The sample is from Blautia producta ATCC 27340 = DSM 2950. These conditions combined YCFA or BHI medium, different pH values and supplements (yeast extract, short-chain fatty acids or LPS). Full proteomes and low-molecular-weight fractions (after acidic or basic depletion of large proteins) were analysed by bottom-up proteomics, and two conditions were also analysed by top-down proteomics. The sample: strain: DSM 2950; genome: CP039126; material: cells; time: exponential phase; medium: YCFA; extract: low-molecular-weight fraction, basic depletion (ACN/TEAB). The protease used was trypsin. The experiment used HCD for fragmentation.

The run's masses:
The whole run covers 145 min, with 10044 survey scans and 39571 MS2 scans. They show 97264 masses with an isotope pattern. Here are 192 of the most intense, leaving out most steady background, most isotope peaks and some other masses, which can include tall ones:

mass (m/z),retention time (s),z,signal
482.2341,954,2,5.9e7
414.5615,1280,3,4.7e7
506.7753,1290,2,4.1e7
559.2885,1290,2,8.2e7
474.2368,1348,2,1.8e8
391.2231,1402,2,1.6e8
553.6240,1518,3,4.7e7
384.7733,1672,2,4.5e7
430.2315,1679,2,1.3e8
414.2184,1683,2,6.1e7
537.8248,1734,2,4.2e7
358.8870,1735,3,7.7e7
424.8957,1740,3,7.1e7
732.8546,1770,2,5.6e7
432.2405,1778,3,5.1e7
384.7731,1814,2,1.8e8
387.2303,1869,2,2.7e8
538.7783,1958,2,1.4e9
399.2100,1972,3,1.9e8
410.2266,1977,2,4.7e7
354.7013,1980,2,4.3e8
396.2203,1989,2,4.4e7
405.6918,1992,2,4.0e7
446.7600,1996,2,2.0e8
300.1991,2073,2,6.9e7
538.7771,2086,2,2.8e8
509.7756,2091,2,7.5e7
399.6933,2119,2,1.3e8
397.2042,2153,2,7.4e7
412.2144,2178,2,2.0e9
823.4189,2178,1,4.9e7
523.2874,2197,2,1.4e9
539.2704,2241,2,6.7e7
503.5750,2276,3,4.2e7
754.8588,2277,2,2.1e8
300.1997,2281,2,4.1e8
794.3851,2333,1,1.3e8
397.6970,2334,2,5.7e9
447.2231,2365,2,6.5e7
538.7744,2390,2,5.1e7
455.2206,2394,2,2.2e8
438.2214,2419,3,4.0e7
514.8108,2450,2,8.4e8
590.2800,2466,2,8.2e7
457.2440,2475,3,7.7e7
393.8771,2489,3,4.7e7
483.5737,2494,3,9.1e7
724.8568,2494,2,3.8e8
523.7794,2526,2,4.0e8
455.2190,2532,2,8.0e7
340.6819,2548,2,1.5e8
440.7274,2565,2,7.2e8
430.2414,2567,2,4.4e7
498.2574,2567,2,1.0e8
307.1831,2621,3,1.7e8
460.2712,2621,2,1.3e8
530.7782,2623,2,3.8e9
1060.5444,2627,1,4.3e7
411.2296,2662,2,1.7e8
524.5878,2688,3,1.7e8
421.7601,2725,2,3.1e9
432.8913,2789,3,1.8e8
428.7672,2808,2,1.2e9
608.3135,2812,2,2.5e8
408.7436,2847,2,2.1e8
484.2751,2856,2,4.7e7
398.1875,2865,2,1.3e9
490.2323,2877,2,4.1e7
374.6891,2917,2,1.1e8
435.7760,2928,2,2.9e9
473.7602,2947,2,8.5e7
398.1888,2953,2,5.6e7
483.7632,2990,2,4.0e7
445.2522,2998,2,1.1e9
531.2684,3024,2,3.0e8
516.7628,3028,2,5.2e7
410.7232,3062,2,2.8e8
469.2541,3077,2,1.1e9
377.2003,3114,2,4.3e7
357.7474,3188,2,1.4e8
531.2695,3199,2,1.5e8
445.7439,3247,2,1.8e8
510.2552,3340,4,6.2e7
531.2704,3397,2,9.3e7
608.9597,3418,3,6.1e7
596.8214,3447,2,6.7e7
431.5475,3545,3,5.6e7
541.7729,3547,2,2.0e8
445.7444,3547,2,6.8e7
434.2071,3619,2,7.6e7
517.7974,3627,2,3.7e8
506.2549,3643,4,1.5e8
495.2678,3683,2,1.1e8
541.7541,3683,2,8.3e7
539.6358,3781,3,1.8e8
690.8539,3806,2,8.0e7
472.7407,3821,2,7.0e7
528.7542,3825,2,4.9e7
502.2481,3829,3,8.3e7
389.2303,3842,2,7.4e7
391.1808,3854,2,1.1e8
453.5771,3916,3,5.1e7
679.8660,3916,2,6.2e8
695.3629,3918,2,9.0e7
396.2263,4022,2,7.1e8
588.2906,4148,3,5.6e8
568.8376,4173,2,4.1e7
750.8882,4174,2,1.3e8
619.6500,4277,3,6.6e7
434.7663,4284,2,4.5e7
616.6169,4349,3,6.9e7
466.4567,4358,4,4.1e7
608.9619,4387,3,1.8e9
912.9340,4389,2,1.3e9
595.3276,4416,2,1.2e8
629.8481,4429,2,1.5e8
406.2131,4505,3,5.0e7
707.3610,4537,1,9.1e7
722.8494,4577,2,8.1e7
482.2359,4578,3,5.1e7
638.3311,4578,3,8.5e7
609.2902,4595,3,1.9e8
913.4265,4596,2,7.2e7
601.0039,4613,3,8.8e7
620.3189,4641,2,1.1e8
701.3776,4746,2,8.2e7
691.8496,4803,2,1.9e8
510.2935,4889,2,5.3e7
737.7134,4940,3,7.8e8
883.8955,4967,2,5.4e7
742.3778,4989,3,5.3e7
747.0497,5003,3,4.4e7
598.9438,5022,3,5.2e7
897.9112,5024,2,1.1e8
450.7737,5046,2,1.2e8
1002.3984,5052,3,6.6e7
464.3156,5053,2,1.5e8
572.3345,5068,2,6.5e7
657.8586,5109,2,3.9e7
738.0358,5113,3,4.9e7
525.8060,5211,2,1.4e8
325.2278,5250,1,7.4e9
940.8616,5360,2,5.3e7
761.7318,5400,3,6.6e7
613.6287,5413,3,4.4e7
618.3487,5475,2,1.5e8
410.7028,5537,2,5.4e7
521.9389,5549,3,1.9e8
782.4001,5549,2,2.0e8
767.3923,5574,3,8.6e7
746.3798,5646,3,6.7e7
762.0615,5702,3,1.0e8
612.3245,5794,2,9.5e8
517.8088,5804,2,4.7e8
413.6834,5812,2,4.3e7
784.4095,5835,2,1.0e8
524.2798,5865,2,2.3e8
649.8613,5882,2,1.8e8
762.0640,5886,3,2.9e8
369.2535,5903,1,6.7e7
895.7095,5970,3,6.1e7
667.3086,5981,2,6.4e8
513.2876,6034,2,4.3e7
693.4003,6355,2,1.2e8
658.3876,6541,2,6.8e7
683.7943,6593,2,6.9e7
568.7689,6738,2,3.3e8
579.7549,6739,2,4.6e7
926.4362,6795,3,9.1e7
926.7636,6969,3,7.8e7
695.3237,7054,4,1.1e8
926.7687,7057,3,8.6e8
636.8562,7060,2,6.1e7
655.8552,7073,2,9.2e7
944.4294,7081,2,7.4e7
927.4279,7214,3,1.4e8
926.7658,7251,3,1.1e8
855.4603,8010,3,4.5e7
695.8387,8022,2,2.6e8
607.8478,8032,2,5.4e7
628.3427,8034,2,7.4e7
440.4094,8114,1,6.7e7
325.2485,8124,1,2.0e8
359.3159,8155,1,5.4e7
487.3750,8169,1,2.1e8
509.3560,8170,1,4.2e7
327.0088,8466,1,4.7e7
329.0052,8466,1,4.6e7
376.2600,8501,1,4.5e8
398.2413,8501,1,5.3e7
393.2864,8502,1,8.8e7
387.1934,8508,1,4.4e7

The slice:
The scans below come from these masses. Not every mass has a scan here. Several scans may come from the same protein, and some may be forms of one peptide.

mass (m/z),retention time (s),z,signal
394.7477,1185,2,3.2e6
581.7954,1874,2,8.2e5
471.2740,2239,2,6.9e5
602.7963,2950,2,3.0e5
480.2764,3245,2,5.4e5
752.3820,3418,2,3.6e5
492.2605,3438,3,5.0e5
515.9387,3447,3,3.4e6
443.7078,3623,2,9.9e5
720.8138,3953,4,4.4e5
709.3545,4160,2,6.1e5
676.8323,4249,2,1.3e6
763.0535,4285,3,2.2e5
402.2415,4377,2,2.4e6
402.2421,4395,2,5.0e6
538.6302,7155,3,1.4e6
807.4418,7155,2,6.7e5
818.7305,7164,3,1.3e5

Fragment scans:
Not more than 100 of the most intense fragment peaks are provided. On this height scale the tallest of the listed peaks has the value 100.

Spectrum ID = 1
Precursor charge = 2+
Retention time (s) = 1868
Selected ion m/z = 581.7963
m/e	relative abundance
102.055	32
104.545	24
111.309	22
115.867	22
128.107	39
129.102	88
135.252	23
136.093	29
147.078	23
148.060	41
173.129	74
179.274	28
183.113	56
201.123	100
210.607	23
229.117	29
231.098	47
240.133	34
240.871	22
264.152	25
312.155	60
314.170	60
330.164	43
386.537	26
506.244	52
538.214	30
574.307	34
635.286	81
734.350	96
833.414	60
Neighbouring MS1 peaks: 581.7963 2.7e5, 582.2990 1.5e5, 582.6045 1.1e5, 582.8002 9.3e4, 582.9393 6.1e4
Assignments: y1 at 148.060 | y4 at 506.244 | y5 at 635.286 | y6 at 734.350 | y7 at 833.414 | b2 at 201.123 | b3 at 330.164 | b2-H2O at 183.113 | b3-H2O at 312.155 | a2 at 173.129 | internal EV at 229.117 | internal TE at 231.098 | immonium E at 102.055
Best candidate: VTEVVEKTEE
Probability: 0.99
From: Trigger factor (tig, A0ABX6J5N0)

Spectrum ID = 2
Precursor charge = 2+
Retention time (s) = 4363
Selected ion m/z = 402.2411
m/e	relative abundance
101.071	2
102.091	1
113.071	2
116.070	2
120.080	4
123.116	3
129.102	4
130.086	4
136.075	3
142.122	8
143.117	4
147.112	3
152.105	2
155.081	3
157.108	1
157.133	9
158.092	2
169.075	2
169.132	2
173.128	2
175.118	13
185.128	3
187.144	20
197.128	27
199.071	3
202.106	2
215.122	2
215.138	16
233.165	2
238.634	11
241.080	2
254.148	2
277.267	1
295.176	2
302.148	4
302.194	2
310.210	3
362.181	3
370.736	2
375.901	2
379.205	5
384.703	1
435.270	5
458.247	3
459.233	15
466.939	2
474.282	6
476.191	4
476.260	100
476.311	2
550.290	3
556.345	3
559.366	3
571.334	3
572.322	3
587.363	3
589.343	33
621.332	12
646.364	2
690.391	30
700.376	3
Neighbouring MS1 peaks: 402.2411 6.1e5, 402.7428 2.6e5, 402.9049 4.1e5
Assignments: y1 at 175.118 | y3 at 379.205 | y4 at 476.260 | y4^2 at 238.634 | y5 at 589.343 | y5^2 at 295.176 | y6 at 690.391 | b2 at 215.138 | y1-H2O at 157.108 | y1-NH3 at 158.092 | y3-NH3 at 362.181 | y4-H2O at 458.247 | y4-NH3 at 459.233 | y5-NH3 at 572.322 | b2-H2O at 197.128 | b3-H2O at 310.210 | a2 at 187.144 | internal PG at 155.081 | internal PGF at 302.148 | immonium F at 120.080
Best candidate: ITIPGFR
Probability: 0.98
From: Trigger factor (tig, A0ABX6J5N0)

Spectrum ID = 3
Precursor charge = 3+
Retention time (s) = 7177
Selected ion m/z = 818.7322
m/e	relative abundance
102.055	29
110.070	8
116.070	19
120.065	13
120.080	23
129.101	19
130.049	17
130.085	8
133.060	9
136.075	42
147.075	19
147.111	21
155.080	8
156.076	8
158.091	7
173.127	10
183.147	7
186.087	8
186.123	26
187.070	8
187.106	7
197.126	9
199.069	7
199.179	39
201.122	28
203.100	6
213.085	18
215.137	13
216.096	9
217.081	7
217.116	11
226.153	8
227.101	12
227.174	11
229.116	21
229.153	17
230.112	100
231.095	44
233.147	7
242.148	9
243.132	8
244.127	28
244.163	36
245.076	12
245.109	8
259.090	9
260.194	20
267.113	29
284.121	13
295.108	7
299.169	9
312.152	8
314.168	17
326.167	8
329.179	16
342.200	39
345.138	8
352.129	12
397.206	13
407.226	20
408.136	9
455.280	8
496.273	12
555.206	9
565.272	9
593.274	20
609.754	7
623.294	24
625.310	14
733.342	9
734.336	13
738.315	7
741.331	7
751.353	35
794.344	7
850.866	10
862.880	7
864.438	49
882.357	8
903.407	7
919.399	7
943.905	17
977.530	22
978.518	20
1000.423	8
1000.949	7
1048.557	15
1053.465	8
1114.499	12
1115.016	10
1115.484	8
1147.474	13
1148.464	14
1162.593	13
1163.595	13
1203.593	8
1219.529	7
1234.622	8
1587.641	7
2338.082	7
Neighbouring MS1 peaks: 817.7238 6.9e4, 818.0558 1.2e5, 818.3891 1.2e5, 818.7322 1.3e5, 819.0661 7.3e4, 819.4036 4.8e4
Assignments: y1 at 147.111 | y2 at 244.163 | y3 at 407.226 | y5 at 623.294 | y5^2 at 312.152 | y6 at 751.353 | y7 at 864.438 | y8 at 977.530 | y9 at 1048.557 | y10 at 1162.593 | b2 at 295.108 | b3 at 352.129 | b6 at 593.274 | b8 at 903.407 | b10 at 1147.474 | y1-H2O at 129.101 | y1-NH3 at 130.085 | y2-H2O at 226.153 | y6-H2O at 733.342 | y6-NH3 at 734.336 | a2 at 267.113 | a6 at 565.272 | internal GAG at 186.087 | internal AGI at 242.148 | internal NAL at 299.169 | internal IQS at 329.179 | internal QSE at 345.138 | internal YED at 408.136 | internal FYED at 555.206 | immonium E at 102.055 | immonium F at 120.080 | immonium Y at 136.075 | y10 iso1 at 1163.595
Best candidate: MYGAGIFYEDAANALIQSEYPK via the M+3 peak
Probability: 0.65
Competing matches: MYGAGIFYEDAAN[Deamidated]ALIQSEYPK via the M+2 peak (0.25)
Either deamidation, or the instrument picked a heavier isotope.
From: Trigger factor (tig, A0ABX6J5N0)

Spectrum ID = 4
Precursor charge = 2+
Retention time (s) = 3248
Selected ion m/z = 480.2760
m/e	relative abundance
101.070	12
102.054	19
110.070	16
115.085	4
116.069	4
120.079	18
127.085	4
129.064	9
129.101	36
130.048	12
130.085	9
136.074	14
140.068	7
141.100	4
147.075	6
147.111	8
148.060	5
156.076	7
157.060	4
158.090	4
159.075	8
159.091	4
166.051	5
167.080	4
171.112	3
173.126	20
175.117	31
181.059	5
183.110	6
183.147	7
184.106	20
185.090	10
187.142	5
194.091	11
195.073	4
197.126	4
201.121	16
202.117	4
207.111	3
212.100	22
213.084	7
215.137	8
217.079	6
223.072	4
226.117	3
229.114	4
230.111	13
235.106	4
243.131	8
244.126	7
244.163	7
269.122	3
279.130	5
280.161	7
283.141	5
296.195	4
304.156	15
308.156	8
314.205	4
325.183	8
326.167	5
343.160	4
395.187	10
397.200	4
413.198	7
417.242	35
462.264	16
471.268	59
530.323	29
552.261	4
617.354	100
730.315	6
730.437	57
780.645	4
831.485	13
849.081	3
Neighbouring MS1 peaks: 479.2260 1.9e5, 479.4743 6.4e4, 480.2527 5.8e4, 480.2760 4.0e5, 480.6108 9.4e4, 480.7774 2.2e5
Assignments: y1 at 175.117 | y2 at 304.156 | y3 at 417.242 | y4 at 530.323 | y5 at 617.354 | y6 at 730.437 | y7 at 831.485 | b2 at 230.111 | y1-NH3 at 158.090 | b2-H2O at 212.100 | b2-NH3 at 213.084 | b3-H2O at 325.183 | b3-NH3 at 326.167 | b4-NH3 at 413.198 | a1 at 101.070 | a2 at 202.117 | prec-H2O^2 at 471.268 | internal IS-CO at 173.126 | internal IS-H2O at 183.110 | internal TI-CO at 187.142 | internal TI-H2O at 197.126 | internal IS at 201.121 | internal TI at 215.137 | internal IE at 243.131 | internal ISL-H2O at 296.195 | internal ISL at 314.205 | immonium E at 102.054
Best candidate: QTISLIER
Probability: 0.90
From: Helix-turn-helix transcriptional regulator (GXM18_09430, A0ABX6JKF3)

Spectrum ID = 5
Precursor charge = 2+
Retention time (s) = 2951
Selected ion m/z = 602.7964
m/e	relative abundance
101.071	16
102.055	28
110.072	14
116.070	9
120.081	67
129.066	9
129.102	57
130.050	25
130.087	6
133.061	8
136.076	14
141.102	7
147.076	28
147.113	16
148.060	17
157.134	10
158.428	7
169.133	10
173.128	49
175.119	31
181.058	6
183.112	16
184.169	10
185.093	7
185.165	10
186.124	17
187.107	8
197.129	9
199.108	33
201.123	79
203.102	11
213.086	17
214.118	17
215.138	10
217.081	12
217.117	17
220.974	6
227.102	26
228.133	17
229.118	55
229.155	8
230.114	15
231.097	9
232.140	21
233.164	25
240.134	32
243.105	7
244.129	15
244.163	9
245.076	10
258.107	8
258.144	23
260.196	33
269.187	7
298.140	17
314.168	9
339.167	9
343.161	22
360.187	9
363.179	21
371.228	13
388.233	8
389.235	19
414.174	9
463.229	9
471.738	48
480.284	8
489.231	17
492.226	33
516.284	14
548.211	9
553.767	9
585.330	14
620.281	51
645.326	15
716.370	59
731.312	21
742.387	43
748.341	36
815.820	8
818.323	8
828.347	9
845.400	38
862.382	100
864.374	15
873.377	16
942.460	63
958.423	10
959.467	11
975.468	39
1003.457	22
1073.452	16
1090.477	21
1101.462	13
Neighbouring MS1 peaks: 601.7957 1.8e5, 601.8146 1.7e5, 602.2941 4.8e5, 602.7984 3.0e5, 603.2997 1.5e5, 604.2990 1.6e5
Assignments: y1 at 175.119 | y2 at 232.140 | y3 at 363.179 | y4 at 492.226 | y5 at 620.281 | y6 at 748.341 | y7 at 862.382 | y8 at 975.468 | b2 at 229.118 | y6-NH3 at 731.312 | a2 at 201.123 | internal DIN at 343.161 | immonium Q at 101.071 | immonium E at 102.055
Best candidate: LDINQQEMGR via the M+1 peak
Probability: 0.99
From: Helix-turn-helix transcriptional regulator (GXM18_09430, A0ABX6JKF3)

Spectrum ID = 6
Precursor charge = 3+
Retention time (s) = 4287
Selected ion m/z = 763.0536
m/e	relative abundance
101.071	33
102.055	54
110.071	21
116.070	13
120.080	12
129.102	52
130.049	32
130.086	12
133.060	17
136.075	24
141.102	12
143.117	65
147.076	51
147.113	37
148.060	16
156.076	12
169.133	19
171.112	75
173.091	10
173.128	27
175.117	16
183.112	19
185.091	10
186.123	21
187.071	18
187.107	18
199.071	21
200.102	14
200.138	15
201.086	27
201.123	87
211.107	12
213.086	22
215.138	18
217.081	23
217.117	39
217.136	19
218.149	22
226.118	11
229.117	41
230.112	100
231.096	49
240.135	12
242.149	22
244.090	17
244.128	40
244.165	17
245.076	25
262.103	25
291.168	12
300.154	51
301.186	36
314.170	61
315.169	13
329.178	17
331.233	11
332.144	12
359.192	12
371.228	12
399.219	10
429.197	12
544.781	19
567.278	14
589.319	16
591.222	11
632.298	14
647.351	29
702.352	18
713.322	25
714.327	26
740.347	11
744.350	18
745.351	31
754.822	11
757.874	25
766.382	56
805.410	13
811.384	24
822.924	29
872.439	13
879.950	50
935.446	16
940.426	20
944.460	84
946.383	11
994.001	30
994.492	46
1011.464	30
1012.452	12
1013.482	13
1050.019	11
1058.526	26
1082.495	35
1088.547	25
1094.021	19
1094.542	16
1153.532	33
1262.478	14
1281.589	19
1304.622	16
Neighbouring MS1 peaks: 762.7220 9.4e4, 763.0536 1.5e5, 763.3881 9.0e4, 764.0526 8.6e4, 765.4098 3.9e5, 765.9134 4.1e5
Assignments: y1 at 147.113 | y2 at 218.149 | y3 at 331.233 | y5 at 589.319 | y9 at 1088.547 | y9^2 at 544.781 | y11 at 1304.622 | y12^2 at 702.352 | y13^2 at 766.382 | y14^2 at 822.924 | y15^2 at 879.950 | y16^2 at 944.460 | y17^2 at 994.001 | y18^2 at 1058.526 | b2 at 171.112 | b3 at 300.154 | b4 at 399.219 | y1-H2O at 129.102 | y1-NH3 at 130.086 | y2-H2O at 200.138 | y2-NH3 at 201.123 | y13-NH3^2 at 757.874 | y18-NH3^2 at 1050.019 | a2 at 143.117 | a4 at 371.228 | internal EIA at 314.170 | internal AEVE at 429.197 | immonium Q at 101.071 | immonium E at 102.055
Best candidate: VAEVENIQVTDERVDEEIAK via the M+1 peak
Probability: 0.99
From: Trigger factor (tig, A0ABX6J5N0)

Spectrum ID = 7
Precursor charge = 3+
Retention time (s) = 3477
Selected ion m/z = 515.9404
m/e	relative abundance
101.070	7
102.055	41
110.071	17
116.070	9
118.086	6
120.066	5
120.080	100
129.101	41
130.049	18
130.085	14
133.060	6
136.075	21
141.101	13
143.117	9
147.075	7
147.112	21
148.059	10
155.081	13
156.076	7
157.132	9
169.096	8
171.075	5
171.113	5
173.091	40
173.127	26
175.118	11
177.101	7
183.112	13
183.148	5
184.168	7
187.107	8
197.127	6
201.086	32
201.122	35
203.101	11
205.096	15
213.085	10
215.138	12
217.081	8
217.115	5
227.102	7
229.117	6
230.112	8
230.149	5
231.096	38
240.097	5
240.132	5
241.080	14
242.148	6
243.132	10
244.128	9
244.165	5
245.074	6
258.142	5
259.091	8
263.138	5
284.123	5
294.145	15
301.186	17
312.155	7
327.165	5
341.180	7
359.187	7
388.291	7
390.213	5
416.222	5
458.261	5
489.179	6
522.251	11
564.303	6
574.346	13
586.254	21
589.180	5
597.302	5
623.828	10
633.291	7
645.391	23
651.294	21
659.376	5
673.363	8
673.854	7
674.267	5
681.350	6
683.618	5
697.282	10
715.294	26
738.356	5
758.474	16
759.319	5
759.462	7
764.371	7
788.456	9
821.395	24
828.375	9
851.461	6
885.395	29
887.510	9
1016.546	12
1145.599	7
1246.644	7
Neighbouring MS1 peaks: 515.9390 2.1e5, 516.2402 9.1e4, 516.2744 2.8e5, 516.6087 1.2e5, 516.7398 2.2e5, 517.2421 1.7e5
Assignments: y1 at 147.112 | y3 at 388.291 | y5 at 574.346 | y6 at 645.391 | y7 at 758.474 | y8 at 887.510 | y9 at 1016.546 | y10 at 1145.599 | y11 at 1246.644 | y11^2 at 623.828 | y11^3 at 416.222 | y12^2 at 673.363 | b2 at 201.086 | y1-H2O at 129.101 | y1-NH3 at 130.085 | y10-H2O^2 at 564.303 | a2 at 173.091 | immonium E at 102.055
Best candidate: AEVTEEEIAGELKK
Probability: 0.99
From: Trigger factor (tig, A0ABX6J5N0)
Likely also present: FGIEYEM[Oxidation]K, charge 2, m/z 516.74; its peaks: b2 at 205.096 | y2 at 294.145 | y4 at 586.254 | y5 at 715.294 | y6 at 828.375 | y7 at 885.395

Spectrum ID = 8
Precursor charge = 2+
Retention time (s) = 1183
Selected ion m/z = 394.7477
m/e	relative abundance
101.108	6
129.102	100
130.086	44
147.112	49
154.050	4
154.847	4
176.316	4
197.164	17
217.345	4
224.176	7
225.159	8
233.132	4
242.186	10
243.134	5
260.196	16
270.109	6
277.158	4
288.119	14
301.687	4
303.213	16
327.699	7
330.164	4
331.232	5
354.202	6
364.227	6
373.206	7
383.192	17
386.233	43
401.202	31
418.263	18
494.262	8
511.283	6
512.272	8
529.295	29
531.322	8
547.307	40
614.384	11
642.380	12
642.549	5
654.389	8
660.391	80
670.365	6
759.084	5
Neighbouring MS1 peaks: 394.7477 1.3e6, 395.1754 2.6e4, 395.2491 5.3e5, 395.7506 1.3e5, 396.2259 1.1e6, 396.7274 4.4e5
Assignments: y1 at 147.112 | y2 at 260.196 | y4 at 418.263 | y5 at 547.307 | y6 at 660.391 | b2 at 242.186 | b5 at 529.295 | b6 at 642.380 | y1-H2O at 129.102 | y1-NH3 at 130.086 | b2-H2O at 224.176 | b2-NH3 at 225.159 | b3-NH3 at 354.202 | b5-H2O at 511.283 | b5-NH3 at 512.272 | a1 at 101.108 | a6 at 614.384 | prec-NH3^2 at 386.233 | internal LE at 243.134 | internal ETG-H2O at 270.109 | internal ETG at 288.119 | internal LETG at 401.202
Best candidate: KLETGLK
Probability: 0.50
Competing matches: KIETGLK (0.50)
Leucine and isoleucine cannot be told apart here.
From: Protein-glutamate O-methyltransferase CheR (GXM18_04190, A0ABX6J3W0)

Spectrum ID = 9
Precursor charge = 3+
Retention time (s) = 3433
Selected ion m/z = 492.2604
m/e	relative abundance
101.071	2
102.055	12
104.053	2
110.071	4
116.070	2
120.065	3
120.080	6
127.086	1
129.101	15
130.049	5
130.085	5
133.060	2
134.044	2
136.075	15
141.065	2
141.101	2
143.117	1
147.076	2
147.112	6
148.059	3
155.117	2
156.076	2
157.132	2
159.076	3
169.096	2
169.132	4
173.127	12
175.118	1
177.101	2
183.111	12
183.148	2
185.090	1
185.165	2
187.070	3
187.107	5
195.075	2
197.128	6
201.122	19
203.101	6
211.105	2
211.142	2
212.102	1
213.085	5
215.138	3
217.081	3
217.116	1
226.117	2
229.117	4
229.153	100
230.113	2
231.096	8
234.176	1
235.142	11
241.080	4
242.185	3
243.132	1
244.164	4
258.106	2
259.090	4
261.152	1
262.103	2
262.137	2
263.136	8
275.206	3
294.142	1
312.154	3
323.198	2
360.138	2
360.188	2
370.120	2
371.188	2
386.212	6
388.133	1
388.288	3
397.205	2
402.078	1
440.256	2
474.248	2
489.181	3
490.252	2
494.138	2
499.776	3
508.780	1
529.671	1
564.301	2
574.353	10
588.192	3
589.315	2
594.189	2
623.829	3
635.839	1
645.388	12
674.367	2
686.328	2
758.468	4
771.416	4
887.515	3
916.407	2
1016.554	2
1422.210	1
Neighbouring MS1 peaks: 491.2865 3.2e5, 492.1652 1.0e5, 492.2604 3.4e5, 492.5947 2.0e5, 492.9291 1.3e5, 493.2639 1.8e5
Compared with scan 7, this peptide measures about 71.04 Da lighter. Shared peaks include that scan's y1, y3, y5, y6, y7, y8, y9 and y11^2.
Assignments: y1 at 147.112 | y2 at 275.206 | y3 at 388.288 | y5 at 574.353 | y6 at 645.388 | y6^2 at 323.198 | y7 at 758.468 | y8 at 887.515 | y9 at 1016.554 | y9^2 at 508.780 | y11^2 at 623.829 | b2 at 229.117 | y1-H2O at 129.101 | y1-NH3 at 130.085 | y9-H2O^2 at 499.776 | y10-H2O^2 at 564.301 | b2-H2O at 211.105 | b3-H2O at 312.154 | a1 at 102.055 | a2 at 201.122 | internal AGE at 258.106 | internal TEE at 360.138 | internal EEE-H2O at 370.120 | internal EIAG at 371.188 | internal EEE at 388.133 | internal TEEE at 489.181
Best candidate: EVTEEEIAGELKK
Probability: 0.99
From: Trigger factor (tig, A0ABX6J5N0)

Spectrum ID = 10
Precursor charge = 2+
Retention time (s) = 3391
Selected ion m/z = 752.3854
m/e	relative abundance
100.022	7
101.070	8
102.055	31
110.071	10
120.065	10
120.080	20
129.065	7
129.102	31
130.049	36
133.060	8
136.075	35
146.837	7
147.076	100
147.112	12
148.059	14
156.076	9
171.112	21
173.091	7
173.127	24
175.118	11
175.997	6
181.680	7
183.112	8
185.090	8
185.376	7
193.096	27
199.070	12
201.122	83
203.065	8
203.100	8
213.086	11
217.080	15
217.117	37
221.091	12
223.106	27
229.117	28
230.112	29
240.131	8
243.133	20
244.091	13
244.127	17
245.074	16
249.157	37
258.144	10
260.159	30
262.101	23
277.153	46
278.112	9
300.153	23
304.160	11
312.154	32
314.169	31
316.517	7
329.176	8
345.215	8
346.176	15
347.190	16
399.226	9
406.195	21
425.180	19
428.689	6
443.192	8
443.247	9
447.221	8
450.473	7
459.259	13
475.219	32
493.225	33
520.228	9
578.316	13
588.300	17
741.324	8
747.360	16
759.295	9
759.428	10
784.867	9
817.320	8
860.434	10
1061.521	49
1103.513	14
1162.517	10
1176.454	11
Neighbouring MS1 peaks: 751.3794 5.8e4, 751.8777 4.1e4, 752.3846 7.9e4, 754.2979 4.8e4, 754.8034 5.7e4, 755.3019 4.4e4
Assignments: y1 at 175.118 | y2 at 304.160 | y4 at 520.228 | y6 at 747.360 | y7 at 860.434 | y9 at 1103.513 | b2 at 171.112 | b3 at 300.153 | b4 at 399.226 | immonium Q at 101.070 | immonium E at 102.055
Best candidate: VAEVENIQVTDER via the M+2 peak
Probability: 0.80
From: Trigger factor (tig, A0ABX6J5N0), if the peptide is right

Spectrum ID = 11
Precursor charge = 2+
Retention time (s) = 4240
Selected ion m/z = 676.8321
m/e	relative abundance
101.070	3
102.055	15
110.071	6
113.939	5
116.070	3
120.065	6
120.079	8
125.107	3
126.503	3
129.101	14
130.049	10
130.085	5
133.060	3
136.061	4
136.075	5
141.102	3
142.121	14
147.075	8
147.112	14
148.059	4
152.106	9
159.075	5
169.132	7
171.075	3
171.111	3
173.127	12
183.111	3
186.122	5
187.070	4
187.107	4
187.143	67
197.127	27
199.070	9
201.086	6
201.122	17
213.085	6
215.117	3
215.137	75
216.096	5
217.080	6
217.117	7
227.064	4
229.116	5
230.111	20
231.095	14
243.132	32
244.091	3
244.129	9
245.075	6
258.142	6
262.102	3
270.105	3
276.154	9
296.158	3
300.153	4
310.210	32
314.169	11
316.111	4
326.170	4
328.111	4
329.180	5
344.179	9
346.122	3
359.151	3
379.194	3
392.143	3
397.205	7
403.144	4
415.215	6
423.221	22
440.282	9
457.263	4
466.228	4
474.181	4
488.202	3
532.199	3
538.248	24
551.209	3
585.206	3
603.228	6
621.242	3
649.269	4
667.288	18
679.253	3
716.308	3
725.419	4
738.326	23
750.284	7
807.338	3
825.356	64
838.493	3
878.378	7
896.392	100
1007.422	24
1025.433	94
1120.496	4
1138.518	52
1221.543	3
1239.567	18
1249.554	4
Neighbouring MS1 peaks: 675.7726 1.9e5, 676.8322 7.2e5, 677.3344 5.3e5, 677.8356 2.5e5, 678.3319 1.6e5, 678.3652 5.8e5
Assignments: y1 at 147.112 | y2 at 276.154 | y3 at 423.221 | y4 at 538.248 | y5 at 667.288 | y6 at 738.326 | y7 at 825.356 | y8 at 896.392 | y9 at 1025.433 | y10 at 1138.518 | y11 at 1239.567 | b2 at 215.137 | b4 at 457.263 | y1-H2O at 129.101 | y1-NH3 at 130.085 | y2-H2O at 258.142 | y8-H2O at 878.378 | y9-H2O at 1007.422 | b2-H2O at 197.127 | b3-H2O at 310.210 | a2 at 187.143 | internal AS at 159.075 | internal EA at 201.086 | internal ED-CO at 217.080 | internal ED-H2O at 227.064 | internal ASA at 230.111 | internal IE at 243.132 | internal ED at 245.075 | internal IEA-H2O at 296.158 | internal IEA at 314.169 | internal AED at 316.111 | internal TIE-H2O at 326.170 | internal TIE at 344.179 | internal EASA at 359.151 | internal EDF at 392.143 | internal SAED at 403.144 | internal TIEA at 415.215 | immonium E at 102.055 | immonium F at 120.079
Best candidate: LTIEASAEDFEK
Probability: 0.99
From: Trigger factor (tig, A0ABX6J5N0)

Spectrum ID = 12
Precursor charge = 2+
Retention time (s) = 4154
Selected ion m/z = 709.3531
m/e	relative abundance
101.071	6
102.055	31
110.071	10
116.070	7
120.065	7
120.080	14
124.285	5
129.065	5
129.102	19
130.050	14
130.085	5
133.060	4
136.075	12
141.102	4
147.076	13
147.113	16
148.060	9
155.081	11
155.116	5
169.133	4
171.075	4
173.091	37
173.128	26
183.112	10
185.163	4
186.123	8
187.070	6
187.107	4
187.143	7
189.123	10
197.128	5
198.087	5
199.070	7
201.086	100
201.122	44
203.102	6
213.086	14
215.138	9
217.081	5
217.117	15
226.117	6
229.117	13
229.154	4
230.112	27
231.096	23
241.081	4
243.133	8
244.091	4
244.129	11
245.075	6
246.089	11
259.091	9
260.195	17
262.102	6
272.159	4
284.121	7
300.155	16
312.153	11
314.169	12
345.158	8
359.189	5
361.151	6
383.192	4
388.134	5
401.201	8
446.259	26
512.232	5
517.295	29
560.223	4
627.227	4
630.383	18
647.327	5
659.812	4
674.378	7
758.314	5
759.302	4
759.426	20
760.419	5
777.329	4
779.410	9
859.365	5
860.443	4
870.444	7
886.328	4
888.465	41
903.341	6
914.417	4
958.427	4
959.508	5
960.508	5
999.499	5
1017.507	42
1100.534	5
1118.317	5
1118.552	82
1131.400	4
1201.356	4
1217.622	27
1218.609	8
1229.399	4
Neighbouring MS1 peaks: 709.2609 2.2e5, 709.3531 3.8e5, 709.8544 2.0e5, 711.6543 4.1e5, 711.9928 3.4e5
Relative to scan 7, this peptide measures about 128.11 Da lighter. The peaks in common include scan 7's b2 and y1. Shifted by that mass: scan 7's y6 to 517.295 (y5 here), y10 to 1017.507 (y9 here), y11 to 1118.552 (y10 here).
Assignments: y1 at 147.113 | y2 at 260.195 | y4 at 446.259 | y5 at 517.295 | y6 at 630.383 | y7 at 759.426 | y8 at 888.465 | y9 at 1017.507 | y10 at 1118.552 | y11 at 1217.622 | b2 at 201.086 | b3 at 300.155 | b4 at 401.201 | y1-H2O at 129.102 | y1-NH3 at 130.085 | y8-H2O at 870.444 | y9-H2O at 999.499 | y10-H2O at 1100.534 | b4-H2O at 383.192 | b5-H2O at 512.232 | a2 at 173.091 | a3 at 272.159 | internal AG-CO at 101.071 | internal AG at 129.065 | internal VT-CO at 173.128 | internal VT-H2O at 183.112 | internal GE at 187.070 | internal VT at 201.122 | internal TE-CO at 203.102 | internal TE-H2O at 213.086 | internal EI-CO at 215.138 | internal EV at 229.117 | internal TE at 231.096 | internal EE-H2O at 241.081 | internal EI at 243.133 | internal EE at 259.091 | internal EIA at 314.169 | internal EEE at 388.134 | immonium E at 102.055
Best candidate: AEVTEEEIAGELK
Probability: 0.99
From: Trigger factor (tig, A0ABX6J5N0)

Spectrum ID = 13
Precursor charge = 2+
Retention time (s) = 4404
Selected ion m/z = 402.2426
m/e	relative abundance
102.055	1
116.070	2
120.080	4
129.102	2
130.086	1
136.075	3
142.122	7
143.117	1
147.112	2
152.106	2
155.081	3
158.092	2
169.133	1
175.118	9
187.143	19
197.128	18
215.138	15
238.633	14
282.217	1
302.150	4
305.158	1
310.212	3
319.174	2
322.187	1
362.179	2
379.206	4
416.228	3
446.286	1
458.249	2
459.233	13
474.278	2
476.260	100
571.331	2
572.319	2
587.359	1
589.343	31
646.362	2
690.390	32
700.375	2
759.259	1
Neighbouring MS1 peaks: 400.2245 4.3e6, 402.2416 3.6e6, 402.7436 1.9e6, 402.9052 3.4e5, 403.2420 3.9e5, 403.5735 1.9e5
Same precursor as scan 2. Recurring here: that scan's b2, y1, y3, y4, y4^2, y5 and y6.
Assignments: y1 at 175.118 | y2 at 322.187 | y3 at 379.206 | y4 at 476.260 | y4^2 at 238.633 | y5 at 589.343 | y6 at 690.390 | b2 at 215.138 | y1-NH3 at 158.092 | y2-NH3 at 305.158 | y3-NH3 at 362.179 | y4-H2O at 458.249 | y4-NH3 at 459.233 | y5-NH3 at 572.319 | b2-H2O at 197.128 | b3-H2O at 310.212 | a2 at 187.143 | internal PG at 155.081 | internal PGF at 302.150 | immonium F at 120.080
Best candidate: ITIPGFR
Probability: 0.99
From: Trigger factor (tig, A0ABX6J5N0)

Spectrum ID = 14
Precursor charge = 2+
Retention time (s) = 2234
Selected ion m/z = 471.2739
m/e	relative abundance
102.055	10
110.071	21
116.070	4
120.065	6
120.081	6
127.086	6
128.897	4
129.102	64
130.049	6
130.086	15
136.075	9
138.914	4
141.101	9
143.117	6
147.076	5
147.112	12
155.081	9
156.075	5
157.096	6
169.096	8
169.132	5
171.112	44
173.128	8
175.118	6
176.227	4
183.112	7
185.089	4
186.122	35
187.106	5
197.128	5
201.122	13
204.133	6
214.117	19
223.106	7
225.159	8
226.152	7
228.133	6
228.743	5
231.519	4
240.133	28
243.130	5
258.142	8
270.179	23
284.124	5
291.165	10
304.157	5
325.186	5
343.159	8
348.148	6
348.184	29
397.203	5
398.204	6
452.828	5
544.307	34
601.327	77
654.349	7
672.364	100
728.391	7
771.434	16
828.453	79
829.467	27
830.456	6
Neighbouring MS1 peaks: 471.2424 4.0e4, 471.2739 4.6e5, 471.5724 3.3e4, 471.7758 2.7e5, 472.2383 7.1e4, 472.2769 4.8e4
Assignments: y1 at 147.112 | y2 at 204.133 | y3 at 291.165 | y4 at 348.184 | y6 at 544.307 | y7 at 601.327 | y8 at 672.364 | y9 at 771.434 | y10 at 828.453 | b2 at 171.112 | b3 at 270.179 | y1-H2O at 129.102 | y1-NH3 at 130.086 | y2-H2O at 186.122 | y2-NH3 at 187.106 | y8-H2O at 654.349 | a2 at 143.117 | internal GP-CO at 127.086 | internal GP at 155.081 | internal GV at 157.096 | internal PV-CO at 169.132 | internal PV at 197.128 | internal GVA at 228.133 | internal VAGP at 325.186 | internal PVGSG at 398.204
Best candidate: IGVAGPVGSGK
Probability: 0.99
From: Urease accessory protein UreG (ureG, A0ABX6J7Y7)

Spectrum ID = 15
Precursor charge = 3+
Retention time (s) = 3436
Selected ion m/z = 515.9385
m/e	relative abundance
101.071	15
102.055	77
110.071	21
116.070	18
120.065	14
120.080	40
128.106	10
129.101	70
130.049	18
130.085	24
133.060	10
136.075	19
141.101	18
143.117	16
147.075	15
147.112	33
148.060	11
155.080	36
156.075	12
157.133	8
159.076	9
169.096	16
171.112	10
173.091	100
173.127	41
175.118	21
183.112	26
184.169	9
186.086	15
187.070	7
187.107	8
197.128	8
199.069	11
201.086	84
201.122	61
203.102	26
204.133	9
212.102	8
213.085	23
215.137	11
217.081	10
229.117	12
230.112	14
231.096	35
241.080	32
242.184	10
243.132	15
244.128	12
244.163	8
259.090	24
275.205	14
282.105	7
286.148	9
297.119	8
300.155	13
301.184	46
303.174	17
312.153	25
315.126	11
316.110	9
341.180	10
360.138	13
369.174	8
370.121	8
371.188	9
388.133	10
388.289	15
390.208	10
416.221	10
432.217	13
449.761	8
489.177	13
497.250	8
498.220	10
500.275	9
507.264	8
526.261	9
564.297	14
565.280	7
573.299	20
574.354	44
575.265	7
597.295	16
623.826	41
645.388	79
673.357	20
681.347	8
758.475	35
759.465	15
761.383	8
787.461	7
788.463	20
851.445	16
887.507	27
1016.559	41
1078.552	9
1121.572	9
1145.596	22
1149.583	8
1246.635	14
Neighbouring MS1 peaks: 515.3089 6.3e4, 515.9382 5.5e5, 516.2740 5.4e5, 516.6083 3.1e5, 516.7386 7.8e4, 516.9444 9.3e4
Same precursor as scan 7. Recurring here: scan 7's y7, y8, y9, y10, y11, y11^2, y11^3 and y12^2.
Assignments: y1 at 147.112 | y2 at 275.205 | y3 at 388.289 | y5 at 574.354 | y6 at 645.388 | y7 at 758.475 | y8 at 887.507 | y9 at 1016.559 | y10 at 1145.596 | y10^2 at 573.299 | y11 at 1246.635 | y11^2 at 623.826 | y11^3 at 416.221 | y12^2 at 673.357 | b2 at 201.086 | b3 at 300.155 | y1-H2O at 129.101 | y1-NH3 at 130.085 | y9-NH3^2 at 500.275 | y10-H2O^2 at 564.297 | a2 at 173.091 | internal TEE at 360.138 | internal EEE-H2O at 370.121 | internal EIAG at 371.188 | internal EEE at 388.133 | internal TEEE at 489.177 | immonium E at 102.055
Best candidate: AEVTEEEIAGELKK
Probability: 0.99
From: Trigger factor (tig, A0ABX6J5N0)

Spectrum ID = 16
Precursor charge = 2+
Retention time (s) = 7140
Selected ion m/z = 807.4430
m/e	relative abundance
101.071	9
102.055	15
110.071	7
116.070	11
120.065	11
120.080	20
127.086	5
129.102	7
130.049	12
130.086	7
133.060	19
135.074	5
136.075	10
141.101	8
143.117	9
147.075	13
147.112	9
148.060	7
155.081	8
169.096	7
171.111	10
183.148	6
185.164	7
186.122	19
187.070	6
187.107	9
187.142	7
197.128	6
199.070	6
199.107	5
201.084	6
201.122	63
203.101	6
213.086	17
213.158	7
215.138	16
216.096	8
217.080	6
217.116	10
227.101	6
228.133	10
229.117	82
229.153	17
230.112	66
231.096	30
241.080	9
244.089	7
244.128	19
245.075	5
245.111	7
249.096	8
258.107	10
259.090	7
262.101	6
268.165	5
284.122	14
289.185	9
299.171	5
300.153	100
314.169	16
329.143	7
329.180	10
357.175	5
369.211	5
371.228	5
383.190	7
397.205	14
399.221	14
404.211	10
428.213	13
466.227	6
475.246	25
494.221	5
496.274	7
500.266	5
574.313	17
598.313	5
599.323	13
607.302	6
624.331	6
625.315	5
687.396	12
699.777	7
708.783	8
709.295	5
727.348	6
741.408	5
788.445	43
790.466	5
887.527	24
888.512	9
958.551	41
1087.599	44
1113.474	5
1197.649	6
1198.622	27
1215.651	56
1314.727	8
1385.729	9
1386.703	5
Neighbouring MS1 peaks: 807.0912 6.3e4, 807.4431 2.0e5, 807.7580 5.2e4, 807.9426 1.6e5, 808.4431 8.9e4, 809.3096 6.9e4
Assignments: y1 at 147.112 | y3 at 289.185 | y4 at 404.211 | y5 at 475.246 | y6 at 574.313 | y7 at 687.396 | y8 at 788.445 | y10 at 958.551 | y11 at 1087.599 | y12 at 1215.651 | y13 at 1314.727 | b2 at 229.117 | b3 at 300.153 | b4 at 399.221 | y1-H2O at 129.102 | y1-NH3 at 130.086 | y12-H2O at 1197.649 | y12-NH3 at 1198.622 | y12-H2O^2 at 599.323 | y15-NH3^2 at 741.408 | a2 at 201.122 | a4 at 371.228 | internal AV-CO at 143.117 | internal AV at 171.111 | internal LV-CO at 185.164 | internal AD at 187.070 | internal TL-CO at 187.142 | internal TL-H2O at 197.128 | internal EA at 201.084 | internal LV at 213.158 | internal TL at 215.138 | internal VQ at 228.133 | internal QE-CO at 230.112 | internal QE at 258.107 | internal AVQ at 299.171 | internal QEA at 329.143 | internal VQE at 357.175 | internal AVQE at 428.213 | immonium Q at 101.071 | immonium E at 102.055
Best candidate: DIAVQEAVTLVADAAK
Probability: 0.99
From: Trigger factor (tig, A0ABX6J5N0)

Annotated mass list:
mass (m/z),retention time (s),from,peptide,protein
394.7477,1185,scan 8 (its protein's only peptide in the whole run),KLETGLK (I or L uncertain),Protein-glutamate O-methyltransferase CheR (A0ABX6J3W0) (rests on one peptide)
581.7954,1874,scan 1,VTEVVEKTEE,tig
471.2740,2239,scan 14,IGVAGPVGSGK,ureG
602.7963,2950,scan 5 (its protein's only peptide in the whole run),LDINQQEMGR via the M+1 peak,Helix-turn-helix transcriptional regulator (A0ABX6JKF3) (rests on one peptide)
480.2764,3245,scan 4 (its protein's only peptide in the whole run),QTISLIER,Helix-turn-helix transcriptional regulator (A0ABX6JKF3) (rests on one peptide)
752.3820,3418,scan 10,VAEVENIQVTDER via the M+2 peak (uncertain),"tig, if the peptide is right"
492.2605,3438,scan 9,EVTEEEIAGELKK,tig
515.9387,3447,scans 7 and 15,AEVTEEEIAGELKK,tig
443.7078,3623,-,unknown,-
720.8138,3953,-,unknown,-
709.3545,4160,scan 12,AEVTEEEIAGELK,tig
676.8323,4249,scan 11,LTIEASAEDFEK,tig
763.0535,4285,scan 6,VAEVENIQVTDERVDEEIAK via the M+1 peak,tig
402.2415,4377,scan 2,ITIPGFR,tig
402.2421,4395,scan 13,ITIPGFR,tig
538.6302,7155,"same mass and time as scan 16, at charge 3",DIAVQEAVTLVADAAK,tig
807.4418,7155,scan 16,DIAVQEAVTLVADAAK,tig
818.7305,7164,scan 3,MYGAGIFYEDAANALIQSEYPK via the M+3 peak (uncertain),tig

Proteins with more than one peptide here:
- Scans 1, 2, 3, 6, 7, 9, 11, 12, 13, 15 and 16: 9 peptides of Trigger factor (tig, A0ABX6J5N0). These scans cover residues 15-26, 39-45, 57-78, 131-144, 365-384 and 411-436 of its 436 residues. Scan 10 may belong here too.
- Scans 4 and 5: 2 peptides of Helix-turn-helix transcriptional regulator (GXM18_09430, A0ABX6JKF3). These scans cover residues 14-23 and 30-37 of its 70 residues.